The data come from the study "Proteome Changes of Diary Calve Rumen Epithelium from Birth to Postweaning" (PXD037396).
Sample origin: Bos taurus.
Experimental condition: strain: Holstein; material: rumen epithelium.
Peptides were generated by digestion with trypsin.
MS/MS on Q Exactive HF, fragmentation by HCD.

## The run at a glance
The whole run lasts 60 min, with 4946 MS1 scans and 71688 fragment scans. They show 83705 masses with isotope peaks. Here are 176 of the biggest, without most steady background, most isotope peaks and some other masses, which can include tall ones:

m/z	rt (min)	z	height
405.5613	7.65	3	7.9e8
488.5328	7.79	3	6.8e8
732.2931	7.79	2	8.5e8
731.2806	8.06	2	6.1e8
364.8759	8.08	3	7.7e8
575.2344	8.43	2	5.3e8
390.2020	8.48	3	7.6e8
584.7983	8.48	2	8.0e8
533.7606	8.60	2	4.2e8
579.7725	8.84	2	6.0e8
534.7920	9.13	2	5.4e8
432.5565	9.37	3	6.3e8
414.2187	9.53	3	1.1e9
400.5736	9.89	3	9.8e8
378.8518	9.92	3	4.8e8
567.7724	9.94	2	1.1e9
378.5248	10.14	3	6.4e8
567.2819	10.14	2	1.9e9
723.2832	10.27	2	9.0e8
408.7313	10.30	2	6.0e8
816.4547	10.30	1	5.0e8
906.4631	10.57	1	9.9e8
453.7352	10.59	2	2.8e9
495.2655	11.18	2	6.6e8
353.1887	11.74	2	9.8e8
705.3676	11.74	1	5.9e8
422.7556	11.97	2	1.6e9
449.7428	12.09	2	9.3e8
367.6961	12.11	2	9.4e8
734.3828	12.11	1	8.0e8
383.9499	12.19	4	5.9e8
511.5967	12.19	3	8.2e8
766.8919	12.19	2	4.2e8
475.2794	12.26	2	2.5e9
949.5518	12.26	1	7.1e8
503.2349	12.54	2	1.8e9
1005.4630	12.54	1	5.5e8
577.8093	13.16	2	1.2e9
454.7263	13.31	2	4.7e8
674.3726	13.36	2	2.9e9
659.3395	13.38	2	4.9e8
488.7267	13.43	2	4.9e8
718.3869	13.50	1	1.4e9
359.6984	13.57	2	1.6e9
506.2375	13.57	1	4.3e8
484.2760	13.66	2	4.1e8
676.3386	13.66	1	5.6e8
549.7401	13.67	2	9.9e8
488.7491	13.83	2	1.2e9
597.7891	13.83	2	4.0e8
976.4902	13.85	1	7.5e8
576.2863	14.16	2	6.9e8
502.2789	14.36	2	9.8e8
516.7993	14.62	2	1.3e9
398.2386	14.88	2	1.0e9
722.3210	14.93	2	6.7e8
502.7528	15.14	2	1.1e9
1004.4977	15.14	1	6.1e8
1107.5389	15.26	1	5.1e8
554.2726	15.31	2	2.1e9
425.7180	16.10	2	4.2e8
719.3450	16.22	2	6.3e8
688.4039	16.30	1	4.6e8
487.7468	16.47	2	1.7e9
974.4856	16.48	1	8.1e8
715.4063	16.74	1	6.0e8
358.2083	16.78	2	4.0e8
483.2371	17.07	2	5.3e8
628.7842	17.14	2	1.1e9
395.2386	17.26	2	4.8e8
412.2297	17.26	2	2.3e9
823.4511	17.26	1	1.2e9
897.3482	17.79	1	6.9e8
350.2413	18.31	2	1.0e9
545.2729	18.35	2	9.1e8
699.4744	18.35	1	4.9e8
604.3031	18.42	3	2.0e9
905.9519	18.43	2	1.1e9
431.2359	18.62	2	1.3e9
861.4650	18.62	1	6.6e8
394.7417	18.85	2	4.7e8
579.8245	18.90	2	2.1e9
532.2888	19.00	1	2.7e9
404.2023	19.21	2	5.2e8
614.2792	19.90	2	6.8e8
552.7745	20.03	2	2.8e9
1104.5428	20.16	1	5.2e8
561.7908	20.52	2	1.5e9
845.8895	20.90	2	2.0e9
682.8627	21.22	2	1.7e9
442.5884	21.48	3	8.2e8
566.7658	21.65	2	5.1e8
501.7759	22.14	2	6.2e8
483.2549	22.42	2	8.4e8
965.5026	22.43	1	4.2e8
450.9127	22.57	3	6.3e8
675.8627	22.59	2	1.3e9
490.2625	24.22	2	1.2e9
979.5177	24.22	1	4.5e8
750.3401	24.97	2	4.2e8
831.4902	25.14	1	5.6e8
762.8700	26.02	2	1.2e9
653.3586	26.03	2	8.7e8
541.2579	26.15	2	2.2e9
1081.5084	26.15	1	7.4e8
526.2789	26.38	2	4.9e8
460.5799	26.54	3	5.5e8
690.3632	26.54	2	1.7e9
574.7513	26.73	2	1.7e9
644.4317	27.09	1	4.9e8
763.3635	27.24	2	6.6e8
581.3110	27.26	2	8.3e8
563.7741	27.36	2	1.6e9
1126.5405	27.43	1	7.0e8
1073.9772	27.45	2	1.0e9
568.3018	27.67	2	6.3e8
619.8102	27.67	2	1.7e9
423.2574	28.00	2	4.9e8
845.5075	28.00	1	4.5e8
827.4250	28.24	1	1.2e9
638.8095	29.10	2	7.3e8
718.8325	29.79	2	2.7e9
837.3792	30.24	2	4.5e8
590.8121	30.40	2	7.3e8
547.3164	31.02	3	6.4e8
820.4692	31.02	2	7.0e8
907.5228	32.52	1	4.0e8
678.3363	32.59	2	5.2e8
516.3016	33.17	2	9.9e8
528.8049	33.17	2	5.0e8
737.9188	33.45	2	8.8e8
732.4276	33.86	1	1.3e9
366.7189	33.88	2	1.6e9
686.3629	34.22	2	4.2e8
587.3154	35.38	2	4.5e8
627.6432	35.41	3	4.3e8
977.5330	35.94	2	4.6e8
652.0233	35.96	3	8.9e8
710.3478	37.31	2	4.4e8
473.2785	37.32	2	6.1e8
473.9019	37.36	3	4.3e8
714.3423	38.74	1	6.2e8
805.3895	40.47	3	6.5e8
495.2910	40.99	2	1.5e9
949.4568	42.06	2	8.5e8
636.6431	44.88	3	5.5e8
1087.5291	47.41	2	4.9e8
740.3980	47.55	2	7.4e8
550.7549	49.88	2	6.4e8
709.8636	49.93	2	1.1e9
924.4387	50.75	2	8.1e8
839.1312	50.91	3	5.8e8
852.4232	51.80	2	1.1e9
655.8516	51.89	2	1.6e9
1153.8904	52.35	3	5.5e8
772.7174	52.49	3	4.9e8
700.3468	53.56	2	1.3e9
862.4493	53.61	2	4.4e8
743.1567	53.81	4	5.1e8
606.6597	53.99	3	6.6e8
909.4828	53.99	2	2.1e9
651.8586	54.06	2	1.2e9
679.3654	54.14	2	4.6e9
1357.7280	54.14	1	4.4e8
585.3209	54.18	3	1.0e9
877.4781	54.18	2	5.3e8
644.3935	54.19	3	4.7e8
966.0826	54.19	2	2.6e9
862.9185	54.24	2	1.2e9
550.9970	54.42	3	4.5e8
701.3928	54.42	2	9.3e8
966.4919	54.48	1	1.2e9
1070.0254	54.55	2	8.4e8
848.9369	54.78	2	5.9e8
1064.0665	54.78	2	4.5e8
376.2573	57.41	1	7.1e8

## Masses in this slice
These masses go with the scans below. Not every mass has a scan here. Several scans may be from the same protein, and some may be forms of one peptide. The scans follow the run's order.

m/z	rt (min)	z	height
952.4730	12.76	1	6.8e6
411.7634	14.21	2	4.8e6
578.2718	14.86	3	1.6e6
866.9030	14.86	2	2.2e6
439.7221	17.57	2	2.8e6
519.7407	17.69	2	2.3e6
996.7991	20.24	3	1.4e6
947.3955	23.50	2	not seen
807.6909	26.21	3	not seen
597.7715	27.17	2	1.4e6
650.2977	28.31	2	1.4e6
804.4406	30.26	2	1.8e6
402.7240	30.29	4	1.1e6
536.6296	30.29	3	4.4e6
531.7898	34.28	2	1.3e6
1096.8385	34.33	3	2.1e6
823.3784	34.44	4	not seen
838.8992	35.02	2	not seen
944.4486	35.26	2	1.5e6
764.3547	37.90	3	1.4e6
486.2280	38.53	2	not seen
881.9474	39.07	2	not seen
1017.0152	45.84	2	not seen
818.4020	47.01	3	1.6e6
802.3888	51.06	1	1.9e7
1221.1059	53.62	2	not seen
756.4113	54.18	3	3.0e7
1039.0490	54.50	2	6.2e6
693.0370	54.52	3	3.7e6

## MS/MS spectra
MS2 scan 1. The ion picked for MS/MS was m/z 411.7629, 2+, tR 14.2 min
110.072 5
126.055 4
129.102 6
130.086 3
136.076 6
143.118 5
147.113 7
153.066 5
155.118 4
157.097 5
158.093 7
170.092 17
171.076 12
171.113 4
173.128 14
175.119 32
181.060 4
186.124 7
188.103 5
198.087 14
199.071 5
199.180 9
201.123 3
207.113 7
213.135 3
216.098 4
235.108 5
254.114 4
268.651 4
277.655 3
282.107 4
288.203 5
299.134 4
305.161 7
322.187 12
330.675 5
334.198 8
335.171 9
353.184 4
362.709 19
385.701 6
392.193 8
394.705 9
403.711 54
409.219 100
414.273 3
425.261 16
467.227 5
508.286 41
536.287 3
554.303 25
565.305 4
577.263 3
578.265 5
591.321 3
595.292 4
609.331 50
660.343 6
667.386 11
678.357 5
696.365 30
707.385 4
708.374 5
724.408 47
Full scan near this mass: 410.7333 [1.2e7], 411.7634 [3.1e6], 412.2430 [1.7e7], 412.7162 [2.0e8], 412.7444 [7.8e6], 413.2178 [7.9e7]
Likeliest peptide: NVHILVK (uncertain)
Peak annotations: immonium H 110.07, y1-H2O+ 129.10, y1-NH3+ 130.09, y1+ 147.11, a2+ 186.12

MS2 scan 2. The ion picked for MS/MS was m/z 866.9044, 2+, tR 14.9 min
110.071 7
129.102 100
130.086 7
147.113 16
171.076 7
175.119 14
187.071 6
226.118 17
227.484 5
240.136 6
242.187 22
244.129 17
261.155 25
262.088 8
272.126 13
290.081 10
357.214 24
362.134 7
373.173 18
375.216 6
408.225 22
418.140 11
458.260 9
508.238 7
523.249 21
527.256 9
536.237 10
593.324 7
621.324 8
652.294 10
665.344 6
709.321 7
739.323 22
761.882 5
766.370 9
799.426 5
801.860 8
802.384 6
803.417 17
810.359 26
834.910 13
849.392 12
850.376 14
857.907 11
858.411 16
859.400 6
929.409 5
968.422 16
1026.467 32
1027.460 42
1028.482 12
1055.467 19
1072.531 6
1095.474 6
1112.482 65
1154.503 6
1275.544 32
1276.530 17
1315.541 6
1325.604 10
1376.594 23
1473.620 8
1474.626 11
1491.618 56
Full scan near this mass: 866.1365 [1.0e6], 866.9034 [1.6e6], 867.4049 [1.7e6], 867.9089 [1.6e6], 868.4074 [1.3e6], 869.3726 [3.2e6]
Likeliest peptide: IKDTYGSTQSEDFNK (secure)
Peak annotations: y1-H2O+ 129.10, y1-NH3+ 130.09, y1+ 147.11, b2+ 242.19, y2-NH3+ 244.13, y2+ 261.16, b3+ 357.21, y3+ 408.23, b4+ 458.26, int KDTY 508.24, y4+ 523.25, a5+ 593.32, b5+ 621.32, y5+ 652.29, y6+ 739.32, y14++ 810.36, b8-NH3+ 849.39, precursor-H2O++ 857.91, precursor-H2O++ M+1 858.41, y8+ 968.42, y9+ 1055.47, y10+ 1112.48, y11+ 1275.54, y12+ 1376.59, y13-H2O+ 1473.62, y13-H2O+ M+1 1474.63, y13+ 1491.62

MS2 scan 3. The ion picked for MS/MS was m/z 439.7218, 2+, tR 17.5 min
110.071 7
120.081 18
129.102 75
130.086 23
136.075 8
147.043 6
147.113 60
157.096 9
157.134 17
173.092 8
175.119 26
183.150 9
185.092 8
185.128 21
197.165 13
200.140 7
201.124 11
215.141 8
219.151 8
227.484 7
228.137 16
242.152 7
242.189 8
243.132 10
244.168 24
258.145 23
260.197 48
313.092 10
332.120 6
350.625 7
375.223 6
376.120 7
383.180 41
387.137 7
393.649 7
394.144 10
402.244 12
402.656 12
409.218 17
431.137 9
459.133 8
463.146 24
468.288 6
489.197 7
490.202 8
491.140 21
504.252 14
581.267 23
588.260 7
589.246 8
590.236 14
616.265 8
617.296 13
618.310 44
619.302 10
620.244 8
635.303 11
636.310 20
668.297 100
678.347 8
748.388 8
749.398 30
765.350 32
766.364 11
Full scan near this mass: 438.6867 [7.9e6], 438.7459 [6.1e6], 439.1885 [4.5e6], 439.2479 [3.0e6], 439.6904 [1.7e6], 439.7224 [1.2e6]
Likeliest peptide: LPSGDFSR (secure)
Peak annotations: immonium F 120.08, y1+ 175.12, a2+ 183.15, y7++ 383.18, y3+ 409.22, y5+ 581.27, b6+ 617.30, y6+ 668.30, y7+ 765.35

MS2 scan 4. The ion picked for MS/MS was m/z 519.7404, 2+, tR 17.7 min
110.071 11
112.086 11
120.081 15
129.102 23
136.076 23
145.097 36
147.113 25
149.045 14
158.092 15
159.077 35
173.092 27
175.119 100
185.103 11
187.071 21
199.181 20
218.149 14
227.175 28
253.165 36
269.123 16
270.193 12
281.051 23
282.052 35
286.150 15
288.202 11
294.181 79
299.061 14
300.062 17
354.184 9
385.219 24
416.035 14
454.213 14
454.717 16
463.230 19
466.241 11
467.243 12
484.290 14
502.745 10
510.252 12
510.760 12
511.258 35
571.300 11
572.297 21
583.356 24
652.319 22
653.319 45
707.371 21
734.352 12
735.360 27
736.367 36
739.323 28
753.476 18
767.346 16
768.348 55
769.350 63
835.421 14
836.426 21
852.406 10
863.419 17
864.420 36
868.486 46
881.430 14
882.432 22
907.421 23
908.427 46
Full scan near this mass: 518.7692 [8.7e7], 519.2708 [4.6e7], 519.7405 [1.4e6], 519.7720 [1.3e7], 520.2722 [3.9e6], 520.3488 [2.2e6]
Likeliest peptide: DALNDYEAK (probable)
Peak annotations: y1-H2O+ 129.10, immonium Y 136.08, y1+ 147.11, a2+ 159.08, b2+ 187.07, y2+ 218.15, y4+ 510.25, y6+ 739.32, y7+ 852.41
Apparently also in the isolation window: IRDWYQR (2+, m/z 518.77): y1+ 175.12, b2+ 270.19, b3+ 385.22, y3+ 466.24, b4+ 571.30, y4+ 652.32, y5+ 767.35

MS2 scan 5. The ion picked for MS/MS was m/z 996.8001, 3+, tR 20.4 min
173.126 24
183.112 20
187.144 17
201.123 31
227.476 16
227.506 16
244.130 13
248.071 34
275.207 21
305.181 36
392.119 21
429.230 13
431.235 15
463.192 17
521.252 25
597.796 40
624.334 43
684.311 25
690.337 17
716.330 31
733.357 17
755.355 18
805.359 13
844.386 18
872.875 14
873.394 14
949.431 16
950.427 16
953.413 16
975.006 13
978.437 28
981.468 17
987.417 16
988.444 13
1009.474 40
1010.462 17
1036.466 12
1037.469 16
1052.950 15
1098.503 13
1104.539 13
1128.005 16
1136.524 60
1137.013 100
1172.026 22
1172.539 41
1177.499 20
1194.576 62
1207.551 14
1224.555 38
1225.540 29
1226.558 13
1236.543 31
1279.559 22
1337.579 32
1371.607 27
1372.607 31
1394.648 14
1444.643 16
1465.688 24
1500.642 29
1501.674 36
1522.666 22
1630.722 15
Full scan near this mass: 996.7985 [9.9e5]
Likeliest peptide: VTLDSGAAPASEEKGEGPIGAEDDNEGDKK selected as M+2 (probable)
Peak annotations: a2+ 173.13, b2-H2O+ 183.11, b2+ 201.12, y2+ 275.21, b4+ 429.23, y6+ 690.34, y7+ 805.36, y22-NH3++ 1128.01, y22++ 1136.52, y23++ 1172.03, y11+ 1177.50, y24++ 1207.55, y26++ 1279.56, y14+ 1444.64, y16+ 1630.72

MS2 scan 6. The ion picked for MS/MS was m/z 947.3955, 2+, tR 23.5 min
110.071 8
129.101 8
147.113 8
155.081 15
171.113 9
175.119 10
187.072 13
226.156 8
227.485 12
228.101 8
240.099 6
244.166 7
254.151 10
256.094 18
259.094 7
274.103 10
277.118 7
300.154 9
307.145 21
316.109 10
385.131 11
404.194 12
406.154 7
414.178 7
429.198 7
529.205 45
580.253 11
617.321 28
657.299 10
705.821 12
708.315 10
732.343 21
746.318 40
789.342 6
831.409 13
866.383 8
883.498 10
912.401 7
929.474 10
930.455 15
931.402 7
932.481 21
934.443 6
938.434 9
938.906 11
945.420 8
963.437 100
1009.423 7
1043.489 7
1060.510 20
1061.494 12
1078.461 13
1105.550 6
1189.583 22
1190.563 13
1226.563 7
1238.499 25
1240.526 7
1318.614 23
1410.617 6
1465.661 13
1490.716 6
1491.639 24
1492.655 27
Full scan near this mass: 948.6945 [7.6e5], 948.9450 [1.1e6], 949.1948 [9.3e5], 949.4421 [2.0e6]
Likeliest peptide: DGTEPGVC(+57.02)DPGTGAC(+57.02)LC(+57.02)K (secure)
Peak annotations: y1-H2O+ 129.10, y1+ 147.11, int PGV 254.15, b3-H2O+ 256.09, b3+ 274.10, y2+ 307.15, b4-H2O+ 385.13, int PGVC(+57.02) 414.18, int PGVC(+57.02)D 529.21, y4+ 580.25, y6+ 708.32, y14++ 746.32, y8+ 866.38, y9-H2O+ 945.42, y9+ 963.44, y10+ 1078.46, y11+ 1238.50, y14+ 1491.64, y14+ M+1 1492.66

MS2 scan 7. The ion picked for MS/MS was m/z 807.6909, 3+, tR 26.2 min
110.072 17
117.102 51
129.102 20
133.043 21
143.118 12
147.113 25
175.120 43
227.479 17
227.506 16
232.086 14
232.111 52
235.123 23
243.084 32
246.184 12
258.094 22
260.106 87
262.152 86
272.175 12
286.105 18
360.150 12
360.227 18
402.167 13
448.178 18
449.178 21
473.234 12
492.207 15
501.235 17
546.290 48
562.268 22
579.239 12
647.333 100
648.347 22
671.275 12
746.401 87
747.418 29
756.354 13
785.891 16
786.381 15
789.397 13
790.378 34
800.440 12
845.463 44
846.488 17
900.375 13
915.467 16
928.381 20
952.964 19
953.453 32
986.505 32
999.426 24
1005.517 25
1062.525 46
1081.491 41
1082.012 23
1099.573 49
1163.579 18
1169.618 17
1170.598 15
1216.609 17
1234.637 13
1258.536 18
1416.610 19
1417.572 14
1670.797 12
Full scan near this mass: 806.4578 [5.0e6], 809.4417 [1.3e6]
Likeliest peptide: VC(+57.02)PC(+57.02)PHSDSFATGC(+57.02)VVTGENVK (secure)
Peak annotations: immonium H 110.07, y1-H2O+ 129.10, immonium C(cam) 133.04, y1+ 147.11, a2+ 232.11, y2+ 246.18, b2+ 260.11, y3+ 360.23, int PC(+57.02)PH 492.21, y5+ 546.29, int PC(+57.02)PHS 579.24, y6+ 647.33, b12-H2O++ 671.28, y7+ 746.40, y8+ 845.46, y9+ 1005.52, y10+ 1062.53, y20++ 1081.49, y11+ 1163.58, y12-H2O+ 1216.61, y16+ 1670.80

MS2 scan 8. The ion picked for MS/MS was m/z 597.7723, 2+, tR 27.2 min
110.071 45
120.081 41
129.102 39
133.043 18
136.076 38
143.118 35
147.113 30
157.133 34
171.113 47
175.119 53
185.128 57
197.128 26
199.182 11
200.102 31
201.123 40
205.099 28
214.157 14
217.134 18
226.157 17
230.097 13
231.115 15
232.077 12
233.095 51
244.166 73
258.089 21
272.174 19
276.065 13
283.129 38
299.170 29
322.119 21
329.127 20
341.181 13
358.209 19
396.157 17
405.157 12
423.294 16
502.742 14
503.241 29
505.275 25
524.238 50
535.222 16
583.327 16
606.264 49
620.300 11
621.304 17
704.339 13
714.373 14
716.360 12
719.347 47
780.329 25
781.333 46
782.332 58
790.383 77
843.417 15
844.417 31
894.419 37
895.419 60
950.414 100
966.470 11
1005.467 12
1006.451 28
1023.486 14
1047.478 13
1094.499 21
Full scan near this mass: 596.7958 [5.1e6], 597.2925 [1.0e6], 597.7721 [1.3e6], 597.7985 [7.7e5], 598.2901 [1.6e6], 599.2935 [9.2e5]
Likeliest peptide: FPC(+57.02)ALAC(+57.02)EAR (secure)
Peak annotations: immonium F 120.08, immonium C(cam) 133.04, y1+ 175.12, a2+ 217.13, int PC(+57.02)A 329.13, b3+ 405.16, y9++ 524.24, y4+ 535.22, y5+ 606.26, y6+ 719.35, y7+ 790.38, y8+ 950.41
Apparently also in the isolation window: VAQLC(+57.02)DFNPK (2+, m/z 596.29): y1+ 147.11, b2+ 171.11, y2+ 244.17, b3+ 299.17, y3+ 358.21, y4+ 505.28, y5+ 620.30, y6+ 780.33

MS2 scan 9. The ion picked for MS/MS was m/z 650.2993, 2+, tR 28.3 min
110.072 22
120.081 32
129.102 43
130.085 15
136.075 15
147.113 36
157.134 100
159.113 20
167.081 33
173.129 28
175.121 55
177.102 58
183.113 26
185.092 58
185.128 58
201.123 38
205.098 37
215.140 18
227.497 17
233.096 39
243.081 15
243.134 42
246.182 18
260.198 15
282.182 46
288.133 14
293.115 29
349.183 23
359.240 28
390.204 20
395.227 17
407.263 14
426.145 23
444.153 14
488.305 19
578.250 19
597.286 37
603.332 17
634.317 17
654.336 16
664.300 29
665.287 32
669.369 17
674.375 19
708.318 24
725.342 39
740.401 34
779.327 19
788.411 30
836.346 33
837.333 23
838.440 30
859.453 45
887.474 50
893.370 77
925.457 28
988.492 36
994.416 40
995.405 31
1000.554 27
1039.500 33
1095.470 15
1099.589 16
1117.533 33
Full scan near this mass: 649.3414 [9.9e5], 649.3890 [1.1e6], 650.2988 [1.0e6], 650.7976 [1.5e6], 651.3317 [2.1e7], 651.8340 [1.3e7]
Likeliest peptide: EMNSLQSDFTK (secure)
Peak annotations: immonium F 120.08, y1-H2O+ 129.10, y1-NH3+ 130.09, y1+ 147.11, a2+ 233.10, b2-H2O+ 243.08, y3+ 395.23, b4-H2O+ 444.15, y5+ 597.29, y6-NH3+ 708.32, y6+ 725.34, y8+ 925.46, y9+ 1039.50

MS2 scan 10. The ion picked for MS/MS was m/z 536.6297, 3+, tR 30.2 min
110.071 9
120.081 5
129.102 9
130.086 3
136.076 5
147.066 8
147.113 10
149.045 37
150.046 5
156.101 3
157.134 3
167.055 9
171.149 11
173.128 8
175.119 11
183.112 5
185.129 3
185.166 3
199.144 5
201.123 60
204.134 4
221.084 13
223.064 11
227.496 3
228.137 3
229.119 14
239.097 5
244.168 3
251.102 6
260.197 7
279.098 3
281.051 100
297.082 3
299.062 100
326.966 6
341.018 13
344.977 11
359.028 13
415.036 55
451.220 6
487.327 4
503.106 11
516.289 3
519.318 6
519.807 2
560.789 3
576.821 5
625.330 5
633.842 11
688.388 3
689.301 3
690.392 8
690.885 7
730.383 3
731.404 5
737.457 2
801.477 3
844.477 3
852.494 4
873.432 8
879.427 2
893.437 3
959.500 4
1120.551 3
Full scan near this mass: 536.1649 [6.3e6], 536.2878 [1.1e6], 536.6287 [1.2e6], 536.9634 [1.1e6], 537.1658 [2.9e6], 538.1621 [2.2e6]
Likeliest peptide: DIINDGKDHLVQIK (secure)
Peak annotations: immonium H 110.07, y1-H2O+ 129.10, y1-NH3+ 130.09, y1+ 147.11, a2+ 201.12, b2+ 229.12, y4++ 244.17, y2+ 260.20, y4+ 487.33, y9++ 519.32, y10++ 576.82, y11-NH3++ 625.33, y11++ 633.84, y12++ 690.39, y6+ 737.46, y7+ 852.49

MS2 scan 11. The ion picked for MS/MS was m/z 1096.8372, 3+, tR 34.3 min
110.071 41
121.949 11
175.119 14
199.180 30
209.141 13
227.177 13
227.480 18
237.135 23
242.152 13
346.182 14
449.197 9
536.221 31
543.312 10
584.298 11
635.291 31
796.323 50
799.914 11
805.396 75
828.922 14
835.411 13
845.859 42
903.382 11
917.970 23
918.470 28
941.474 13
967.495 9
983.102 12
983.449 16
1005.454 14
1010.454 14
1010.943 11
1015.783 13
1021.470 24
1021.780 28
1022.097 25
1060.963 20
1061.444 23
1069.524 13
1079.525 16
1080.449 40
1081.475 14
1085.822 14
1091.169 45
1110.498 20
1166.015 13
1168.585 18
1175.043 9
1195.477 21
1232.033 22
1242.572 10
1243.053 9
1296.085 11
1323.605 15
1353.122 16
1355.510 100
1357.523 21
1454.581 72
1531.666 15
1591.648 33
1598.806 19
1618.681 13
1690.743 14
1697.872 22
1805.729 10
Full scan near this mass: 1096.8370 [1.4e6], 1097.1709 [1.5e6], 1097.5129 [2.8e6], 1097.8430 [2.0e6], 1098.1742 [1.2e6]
Likeliest peptide: LIDNQNKDQVTTLDVHVC(+57.02)DC(+57.02)DGIVSNC(+57.02)R (secure)
Peak annotations: immonium H 110.07, y1+ 175.12, a2+ 199.18, int VH-CO 209.14, b2+ 227.18, int VH 237.14, y3+ 449.20, y4+ 536.22, b5+ 584.30, y5+ 635.29, y13++ 796.32, b14++ 799.91, y7+ 805.40, y14++ 845.86, y15++ 903.38, b16++ 917.97, b16++ M+1 918.47, b8+ 941.47, b17++ 967.50, y25+++ 983.10, y17++ 1010.45, y18++ 1060.96, b9+ 1069.52, y9+ 1080.45, precursor-NH3+++ 1091.17, y19++ 1110.50, y20-NH3++ 1166.02, b10+ 1168.59, y10+ 1195.48, y21++ 1232.03, b21++ 1242.57, y22++ 1296.09, y23++ 1353.12, y11+ 1355.51, y12+ 1454.58, y26++ 1531.67, y13+ 1591.65, b14+ 1598.81, y14+ 1690.74, b15+ 1697.87, y15+ 1805.73

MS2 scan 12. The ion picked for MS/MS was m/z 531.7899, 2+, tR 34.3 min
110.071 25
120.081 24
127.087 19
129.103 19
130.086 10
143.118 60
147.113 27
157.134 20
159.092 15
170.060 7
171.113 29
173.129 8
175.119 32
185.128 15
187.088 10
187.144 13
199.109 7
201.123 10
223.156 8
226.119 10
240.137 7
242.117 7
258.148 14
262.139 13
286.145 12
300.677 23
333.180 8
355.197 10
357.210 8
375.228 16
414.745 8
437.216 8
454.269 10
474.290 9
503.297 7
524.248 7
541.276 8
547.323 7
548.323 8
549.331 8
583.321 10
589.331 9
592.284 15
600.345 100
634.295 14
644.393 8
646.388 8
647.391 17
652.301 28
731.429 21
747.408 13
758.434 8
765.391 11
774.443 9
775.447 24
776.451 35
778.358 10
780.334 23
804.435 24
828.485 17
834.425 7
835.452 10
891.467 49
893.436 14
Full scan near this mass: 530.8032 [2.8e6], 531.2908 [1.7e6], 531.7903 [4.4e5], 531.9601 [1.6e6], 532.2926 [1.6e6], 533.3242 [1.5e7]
Likeliest peptide: GLSGFPQSLR selected as M+1 (secure)
Peak annotations: immonium F 120.08, a2+ 143.12, b2+ 171.11, y1+ 175.12, b3-H2O+ 240.14, b3+ 258.15, y5++ 300.68, y4+ 503.30, b6-H2O+ 541.28, y5-NH3+ 583.32, y5+ 600.35, y6+ 747.41, y7+ 804.44, y8+ 891.47

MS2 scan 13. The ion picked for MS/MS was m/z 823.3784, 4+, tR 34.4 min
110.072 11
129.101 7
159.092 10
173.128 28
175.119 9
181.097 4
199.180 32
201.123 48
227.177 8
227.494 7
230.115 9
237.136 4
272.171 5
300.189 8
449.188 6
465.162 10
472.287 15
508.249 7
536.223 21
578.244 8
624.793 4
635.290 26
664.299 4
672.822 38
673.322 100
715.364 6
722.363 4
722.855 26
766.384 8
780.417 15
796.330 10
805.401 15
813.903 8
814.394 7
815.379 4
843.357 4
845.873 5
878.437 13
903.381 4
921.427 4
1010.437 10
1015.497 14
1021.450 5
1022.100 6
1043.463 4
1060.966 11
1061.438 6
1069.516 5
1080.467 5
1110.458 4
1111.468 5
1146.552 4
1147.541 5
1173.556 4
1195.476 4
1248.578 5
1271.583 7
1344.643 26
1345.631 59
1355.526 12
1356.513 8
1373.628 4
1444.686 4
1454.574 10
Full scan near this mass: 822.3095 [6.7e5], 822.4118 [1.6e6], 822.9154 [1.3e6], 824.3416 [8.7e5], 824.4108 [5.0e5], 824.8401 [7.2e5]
Likeliest peptide: LIDNQNKDQVTTLDVHVC(+57.02)DC(+57.02)DGIVSNC(+57.02)R selected as M+2 (uncertain) / LIDNQN(+0.98)KDQVTTLDVHVC(+57.02)DC(+57.02)DGIVSNC(+57.02)R selected as M+1 (outside chance) / LIDN(+0.98)QNKDQVTTLDVHVC(+57.02)DC(+57.02)DGIVSNC(+57.02)R selected as M+1 (outside chance)
Either deamidation, or the instrument picked a heavier isotope.
Peak annotations (best match): immonium H 110.07, y1+ 175.12, a2+ 199.18, b2+ 227.18, int IVS 300.19, y3+ 449.19, y4+ 536.22, y5+ 635.29, y13++ 796.33, y7+ 805.40, y14++ 845.87, y15++ 903.38, y17++ 1010.44, y26+++ 1021.45, y18++ 1060.97, b9+ 1069.52, y9+ 1080.47, y10+ 1195.48, y11+ 1355.53, y12+ 1454.57

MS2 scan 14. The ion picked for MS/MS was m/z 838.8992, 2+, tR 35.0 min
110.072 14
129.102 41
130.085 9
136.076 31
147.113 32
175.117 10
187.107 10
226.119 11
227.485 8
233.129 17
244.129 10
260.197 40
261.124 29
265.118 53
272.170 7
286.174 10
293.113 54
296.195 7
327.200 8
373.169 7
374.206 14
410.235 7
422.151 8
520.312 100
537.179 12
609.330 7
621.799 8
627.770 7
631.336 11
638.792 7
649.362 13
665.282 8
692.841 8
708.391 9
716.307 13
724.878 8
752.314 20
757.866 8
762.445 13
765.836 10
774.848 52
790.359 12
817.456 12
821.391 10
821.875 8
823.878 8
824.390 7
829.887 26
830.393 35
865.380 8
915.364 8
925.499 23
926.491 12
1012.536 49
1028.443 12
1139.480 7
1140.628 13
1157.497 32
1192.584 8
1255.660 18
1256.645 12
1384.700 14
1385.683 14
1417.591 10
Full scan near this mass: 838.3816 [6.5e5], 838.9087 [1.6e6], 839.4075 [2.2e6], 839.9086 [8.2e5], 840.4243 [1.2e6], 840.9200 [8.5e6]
Likeliest peptide: YEEDKSYLEPYLK (probable)
Peak annotations: y1-H2O+ 129.10, y1-NH3+ 130.09, immonium Y 136.08, y1+ 147.11, int PY-CO 233.13, int DK 244.13, y2+ 260.20, int PY 261.12, a2+ 265.12, b2+ 293.11, int EDK 373.17, int PYL 374.21, b3+ 422.15, y4+ 520.31, b4+ 537.18, b10++ 627.77, y5-H2O+ 631.34, y5+ 649.36, b5+ 665.28, y11++ 692.84, b6+ 752.31, y6+ 762.45, precursor-H2O++ 829.89, precursor-NH3++ 830.39, b7+ 915.36, y7+ 925.50, y8+ 1012.54, b8+ 1028.44, b9-H2O+ 1139.48, y9+ 1140.63, b9+ 1157.50, y10+ 1255.66, y11+ 1384.70, b11+ 1417.59

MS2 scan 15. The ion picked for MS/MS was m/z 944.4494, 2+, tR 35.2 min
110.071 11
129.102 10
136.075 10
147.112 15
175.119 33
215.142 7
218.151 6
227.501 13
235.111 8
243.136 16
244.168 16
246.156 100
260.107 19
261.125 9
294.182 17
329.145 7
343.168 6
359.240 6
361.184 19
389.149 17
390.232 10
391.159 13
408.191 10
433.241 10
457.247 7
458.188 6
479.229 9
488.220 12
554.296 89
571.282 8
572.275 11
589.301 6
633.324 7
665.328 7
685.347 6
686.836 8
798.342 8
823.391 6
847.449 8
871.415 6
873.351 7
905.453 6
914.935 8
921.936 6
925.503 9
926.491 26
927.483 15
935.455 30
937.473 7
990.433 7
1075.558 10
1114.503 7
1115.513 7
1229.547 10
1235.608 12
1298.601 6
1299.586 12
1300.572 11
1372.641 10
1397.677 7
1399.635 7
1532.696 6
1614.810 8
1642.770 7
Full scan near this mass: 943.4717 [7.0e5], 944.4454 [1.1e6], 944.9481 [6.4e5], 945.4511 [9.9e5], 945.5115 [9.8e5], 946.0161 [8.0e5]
Likeliest peptide: ELIC(+57.02)HC(+57.02)LDTIAESQAK (secure)
Peak annotations: immonium H 110.07, y1-H2O+ 129.10, y1+ 147.11, a2+ 215.14, y2+ 218.15, b2+ 243.14, int C(+57.02)LD 389.15, y4+ 433.24, y6+ 633.32, y12++ 686.84, y14++ 823.39, y8+ 847.45, y15-NH3++ 871.42, precursor-H2O++ 935.46, y10+ 1075.56, y11+ 1235.61, y12+ 1372.64, y13+ 1532.70

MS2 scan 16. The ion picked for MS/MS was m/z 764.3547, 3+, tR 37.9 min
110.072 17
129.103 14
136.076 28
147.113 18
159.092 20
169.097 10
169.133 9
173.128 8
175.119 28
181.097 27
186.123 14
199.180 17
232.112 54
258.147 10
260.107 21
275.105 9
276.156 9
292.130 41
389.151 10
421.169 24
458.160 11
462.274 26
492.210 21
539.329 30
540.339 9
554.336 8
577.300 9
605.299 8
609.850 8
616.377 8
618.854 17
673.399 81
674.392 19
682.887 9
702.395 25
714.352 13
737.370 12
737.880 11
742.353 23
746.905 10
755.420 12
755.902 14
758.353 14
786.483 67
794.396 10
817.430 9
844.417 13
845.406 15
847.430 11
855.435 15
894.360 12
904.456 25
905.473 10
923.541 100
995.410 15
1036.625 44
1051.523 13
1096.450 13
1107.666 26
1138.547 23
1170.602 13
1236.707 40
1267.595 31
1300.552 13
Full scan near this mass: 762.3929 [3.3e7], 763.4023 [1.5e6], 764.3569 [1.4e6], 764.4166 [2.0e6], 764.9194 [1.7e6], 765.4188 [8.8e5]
Likeliest peptide: QC(+57.02)WEVNPDNRPTFAGIEEK selected as M+1 (outside chance) / QC(+57.02)WEVN(+0.98)PDNRPTFAGIEEK (outside chance) / DSLMELSHLSNC(+57.02)ESIPTTEK (outside chance)
Peak annotations (best match): y1-H2O+ 129.10, y1+ 147.11, immonium W 159.09, y2-H2O+ 258.15, y2+ 276.16, y13++ 737.37, precursor-NH3+++ 758.35, y14++ 794.40

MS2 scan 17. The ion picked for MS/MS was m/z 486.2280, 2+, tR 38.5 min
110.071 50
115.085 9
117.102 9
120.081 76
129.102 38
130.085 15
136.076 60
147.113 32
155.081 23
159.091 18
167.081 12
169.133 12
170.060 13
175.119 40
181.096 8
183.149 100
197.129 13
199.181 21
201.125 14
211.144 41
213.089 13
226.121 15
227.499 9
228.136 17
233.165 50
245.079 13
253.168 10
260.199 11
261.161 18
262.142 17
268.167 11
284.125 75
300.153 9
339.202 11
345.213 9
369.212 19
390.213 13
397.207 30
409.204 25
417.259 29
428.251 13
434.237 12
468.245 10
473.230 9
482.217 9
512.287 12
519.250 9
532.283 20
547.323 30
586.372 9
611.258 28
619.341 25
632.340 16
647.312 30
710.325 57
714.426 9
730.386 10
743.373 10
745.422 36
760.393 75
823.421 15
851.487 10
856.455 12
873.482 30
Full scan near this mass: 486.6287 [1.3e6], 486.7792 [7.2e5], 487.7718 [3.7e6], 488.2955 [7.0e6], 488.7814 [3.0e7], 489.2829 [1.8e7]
Likeliest peptide: none found

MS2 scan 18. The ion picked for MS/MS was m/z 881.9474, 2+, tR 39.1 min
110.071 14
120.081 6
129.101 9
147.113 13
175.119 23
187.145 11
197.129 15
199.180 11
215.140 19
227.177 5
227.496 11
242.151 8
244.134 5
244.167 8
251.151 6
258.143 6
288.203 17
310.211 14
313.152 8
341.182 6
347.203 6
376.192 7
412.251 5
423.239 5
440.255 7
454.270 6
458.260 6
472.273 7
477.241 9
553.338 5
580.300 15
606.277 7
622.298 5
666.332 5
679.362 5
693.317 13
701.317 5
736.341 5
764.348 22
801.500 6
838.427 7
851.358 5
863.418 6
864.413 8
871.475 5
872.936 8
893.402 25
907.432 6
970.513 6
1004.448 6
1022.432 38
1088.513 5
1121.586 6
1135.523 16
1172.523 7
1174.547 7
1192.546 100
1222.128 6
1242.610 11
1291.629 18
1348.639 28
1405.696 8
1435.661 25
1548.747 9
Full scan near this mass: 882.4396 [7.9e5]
Likeliest peptide: LTLSGVGLEEASETGSGR (secure)
Peak annotations: y1+ 175.12, a2+ 187.15, b2-H2O+ 197.13, b2+ 215.14, int LSG 258.14, b3-H2O+ 310.21, y4+ 376.19, b5-H2O+ 454.27, b5+ 472.27, y5+ 477.24, b6-H2O+ 553.34, y6+ 606.28, y7+ 693.32, y8+ 764.35, precursor-H2O++ 872.94, y9+ 893.40, y10-H2O+ 1004.45, y10+ 1022.43, y11+ 1135.52, y12-H2O+ 1174.55, y12+ 1192.55, y13+ 1291.63, y14+ 1348.64, y15+ 1435.66, y16+ 1548.75

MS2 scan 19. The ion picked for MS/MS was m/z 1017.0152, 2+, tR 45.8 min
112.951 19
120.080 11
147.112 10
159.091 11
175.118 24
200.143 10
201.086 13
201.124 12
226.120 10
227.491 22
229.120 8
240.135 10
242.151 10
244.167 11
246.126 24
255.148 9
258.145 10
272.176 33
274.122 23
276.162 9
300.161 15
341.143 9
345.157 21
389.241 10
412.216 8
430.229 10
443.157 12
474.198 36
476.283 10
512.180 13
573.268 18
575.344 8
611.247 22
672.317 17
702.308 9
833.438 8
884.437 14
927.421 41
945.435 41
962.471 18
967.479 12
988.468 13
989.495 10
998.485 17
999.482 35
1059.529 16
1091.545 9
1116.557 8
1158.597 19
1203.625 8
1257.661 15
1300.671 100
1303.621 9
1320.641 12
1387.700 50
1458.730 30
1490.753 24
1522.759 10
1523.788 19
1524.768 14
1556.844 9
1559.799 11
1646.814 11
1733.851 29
Likeliest peptide: WLSSTASPQIEEEVSLTR (secure)
Peak annotations: immonium W 159.09, y1+ 175.12, a2+ 272.18, y2+ 276.16, y4+ 476.28, y5+ 575.34, y7+ 833.44, y8-NH3+ 945.44, y8+ 962.47, y10+ 1203.63, y11+ 1300.67, y12+ 1387.70, y13+ 1458.73, y14+ 1559.80, y15+ 1646.81, y16+ 1733.85

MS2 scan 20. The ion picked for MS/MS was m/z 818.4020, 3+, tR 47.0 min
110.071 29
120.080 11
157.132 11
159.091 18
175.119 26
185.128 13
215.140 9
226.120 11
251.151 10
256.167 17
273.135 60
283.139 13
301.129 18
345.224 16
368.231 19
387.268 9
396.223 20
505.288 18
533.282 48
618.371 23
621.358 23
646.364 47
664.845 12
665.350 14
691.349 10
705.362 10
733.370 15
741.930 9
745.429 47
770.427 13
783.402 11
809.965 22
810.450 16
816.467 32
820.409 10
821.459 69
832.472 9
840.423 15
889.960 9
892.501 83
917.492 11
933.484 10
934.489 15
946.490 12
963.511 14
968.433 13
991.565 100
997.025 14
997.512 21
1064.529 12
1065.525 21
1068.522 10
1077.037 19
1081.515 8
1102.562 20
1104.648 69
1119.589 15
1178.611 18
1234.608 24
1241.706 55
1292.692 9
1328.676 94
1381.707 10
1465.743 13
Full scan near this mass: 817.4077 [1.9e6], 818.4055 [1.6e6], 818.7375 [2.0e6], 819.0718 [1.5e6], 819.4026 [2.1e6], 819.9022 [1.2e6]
Likeliest peptide: NWC(+57.02)TLVDVHPEGQTAGSVDVLR (secure)
Peak annotations: immonium H 110.07, immonium W 159.09, y1+ 175.12, a2+ 273.14, b2+ 301.13, y3+ 387.27, y13++ 664.85, y13++ M+1 665.35, y14++ 733.37, y7+ 745.43, y8+ 816.47, y16++ 840.42, y17++ 889.96, y9+ 917.49, y18++ 946.49, y19++ 997.03, y20-NH3++ 1068.52, y20++ 1077.04, y13+ 1328.68, y14+ 1465.74

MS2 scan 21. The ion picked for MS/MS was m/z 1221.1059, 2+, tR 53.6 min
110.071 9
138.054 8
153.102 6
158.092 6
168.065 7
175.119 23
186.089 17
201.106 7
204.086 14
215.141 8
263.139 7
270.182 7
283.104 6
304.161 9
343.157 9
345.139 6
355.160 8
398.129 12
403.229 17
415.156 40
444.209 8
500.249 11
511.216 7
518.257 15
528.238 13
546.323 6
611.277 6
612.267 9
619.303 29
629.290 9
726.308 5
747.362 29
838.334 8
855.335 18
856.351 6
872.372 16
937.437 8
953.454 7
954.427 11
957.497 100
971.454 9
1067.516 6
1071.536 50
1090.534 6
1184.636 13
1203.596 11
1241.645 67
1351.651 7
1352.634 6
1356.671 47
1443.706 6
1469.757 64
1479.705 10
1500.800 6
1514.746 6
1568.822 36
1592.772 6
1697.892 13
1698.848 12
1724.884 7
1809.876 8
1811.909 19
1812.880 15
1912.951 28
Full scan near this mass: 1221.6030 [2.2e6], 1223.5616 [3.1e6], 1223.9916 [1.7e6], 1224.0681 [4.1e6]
Likeliest peptide: NANDITNEVLDGLNPIQTDVER selected as M+1 (secure)
Peak annotations: a2+ 158.09, y1+ 175.12, b2+ 186.09, b3-NH3+ 283.10, y2+ 304.16, int NDI 343.16, int TNE 345.14, b4-NH3+ 398.13, y3+ 403.23, b4+ 415.16, int NDIT 444.21, y4-H2O+ 500.25, b5-NH3+ 511.22, y4+ 518.26, b5+ 528.24, b6-H2O+ 611.28, b6-NH3+ 612.27, y5+ 619.30, b6+ 629.29, b7-NH3+ 726.31, y6+ 747.36, b8+ 872.37, y8+ 957.50, y9+ 1071.54, y10+ 1184.64, y11+ 1241.65, b13-H2O+ 1351.65, b13-NH3+ 1352.63, y12+ 1356.67, y13+ 1469.76, y14+ 1568.82, y16+ 1811.91, y17+ 1912.95

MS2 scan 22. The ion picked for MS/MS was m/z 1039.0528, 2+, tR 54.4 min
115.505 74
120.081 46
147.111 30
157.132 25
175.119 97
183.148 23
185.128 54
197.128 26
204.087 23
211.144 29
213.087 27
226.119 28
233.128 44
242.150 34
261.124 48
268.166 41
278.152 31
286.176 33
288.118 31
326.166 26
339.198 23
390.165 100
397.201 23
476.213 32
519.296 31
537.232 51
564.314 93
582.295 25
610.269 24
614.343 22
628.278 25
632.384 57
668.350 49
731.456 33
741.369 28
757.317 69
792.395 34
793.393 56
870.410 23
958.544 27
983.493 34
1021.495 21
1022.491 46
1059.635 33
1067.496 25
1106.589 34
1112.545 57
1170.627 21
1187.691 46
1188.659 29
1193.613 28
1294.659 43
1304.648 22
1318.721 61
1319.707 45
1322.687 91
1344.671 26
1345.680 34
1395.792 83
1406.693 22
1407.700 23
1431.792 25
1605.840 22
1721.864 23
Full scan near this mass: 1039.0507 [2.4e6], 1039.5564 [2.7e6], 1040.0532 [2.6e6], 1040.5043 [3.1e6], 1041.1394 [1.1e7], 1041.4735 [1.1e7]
Likeliest peptide: LATADSSLMQTNIVLQLMK (secure)
Peak annotations: y1+ 147.11, a2+ 157.13, b2+ 185.13, y2-NH3+ 261.12, b3-H2O+ 268.17, y2+ 278.15, b3+ 286.18, int TAD 288.12, b4-H2O+ 339.20, y4+ 519.30, y5+ 632.38, y6+ 731.46, b8-H2O+ 741.37, y9+ 1059.64, y10+ 1187.69, y11+ 1318.72, y12+ 1431.79, y14+ 1605.84

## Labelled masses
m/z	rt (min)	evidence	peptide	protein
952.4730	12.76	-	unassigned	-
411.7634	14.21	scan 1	NVHILVK (uncertain)	LAMA3, if the peptide is right
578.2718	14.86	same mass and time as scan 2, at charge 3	IKDTYGSTQSEDFNK	LAMA3
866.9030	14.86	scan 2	IKDTYGSTQSEDFNK	LAMA3
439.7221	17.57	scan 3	LPSGDFSR	LAMA3
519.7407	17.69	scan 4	DALNDYEAK	LAMA3
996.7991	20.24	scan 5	VTLDSGAAPASEEKGEGPIGAEDDNEGDKK selected as M+2	EIF5B
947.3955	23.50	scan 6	DGTEPGVC(+57.02)DPGTGAC(+57.02)LC(+57.02)K	LAMA3
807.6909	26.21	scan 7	VC(+57.02)PC(+57.02)PHSDSFATGC(+57.02)VVTGENVK	LAMA3
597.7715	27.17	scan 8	FPC(+57.02)ALAC(+57.02)EAR	LAMA3
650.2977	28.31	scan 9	EMNSLQSDFTK	LAMA3
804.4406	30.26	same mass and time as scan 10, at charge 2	DIINDGKDHLVQIK	LAMA3
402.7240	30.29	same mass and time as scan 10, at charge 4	DIINDGKDHLVQIK	LAMA3
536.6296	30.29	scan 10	DIINDGKDHLVQIK	LAMA3
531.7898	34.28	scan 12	GLSGFPQSLR selected as M+1	LAMA3
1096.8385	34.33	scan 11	LIDNQNKDQVTTLDVHVC(+57.02)DC(+57.02)DGIVSNC(+57.02)R	CDH1
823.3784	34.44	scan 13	LIDNQNKDQVTTLDVHVC(+57.02)DC(+57.02)DGIVSNC(+57.02)R selected as M+2 (uncertain)	CDH1
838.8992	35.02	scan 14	YEEDKSYLEPYLK	UQCRB
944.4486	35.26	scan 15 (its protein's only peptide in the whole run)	ELIC(+57.02)HC(+57.02)LDTIAESQAK	XRCC4 (rests on one peptide)
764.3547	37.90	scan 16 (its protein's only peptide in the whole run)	QC(+57.02)WEVNPDNRPTFAGIEEK selected as M+1 (only a guess)	RIPK1, if the peptide is right (rests on one peptide)
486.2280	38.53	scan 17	unassigned	-
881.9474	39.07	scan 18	LTLSGVGLEEASETGSGR	LAMA3
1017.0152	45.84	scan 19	WLSSTASPQIEEEVSLTR	NUP98
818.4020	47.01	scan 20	NWC(+57.02)TLVDVHPEGQTAGSVDVLR	TUFT1
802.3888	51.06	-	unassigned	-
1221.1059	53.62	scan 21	NANDITNEVLDGLNPIQTDVER selected as M+1	LAMA3
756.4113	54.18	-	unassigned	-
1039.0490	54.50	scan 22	LATADSSLMQTNIVLQLMK	LAMA3
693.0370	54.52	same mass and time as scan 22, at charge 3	LATADSSLMQTNIVLQLMK	LAMA3

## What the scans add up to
- Scans 2, 3, 4, 6, 7, 8, 9, 10, 12, 18, 21 and 22: 12 peptides of Laminin subunit alpha-3 (LAMA3, A0AAA9RWY8). These scans cover residues 901-910, 1409-1426, 1628-1645, 1732-1753, 1960-1967, 2025-2033, 2071-2081, 2083-2101, 2293-2329, 2671-2684 and 2876-2885 of its 3334 residues. Scan 1 may belong here too.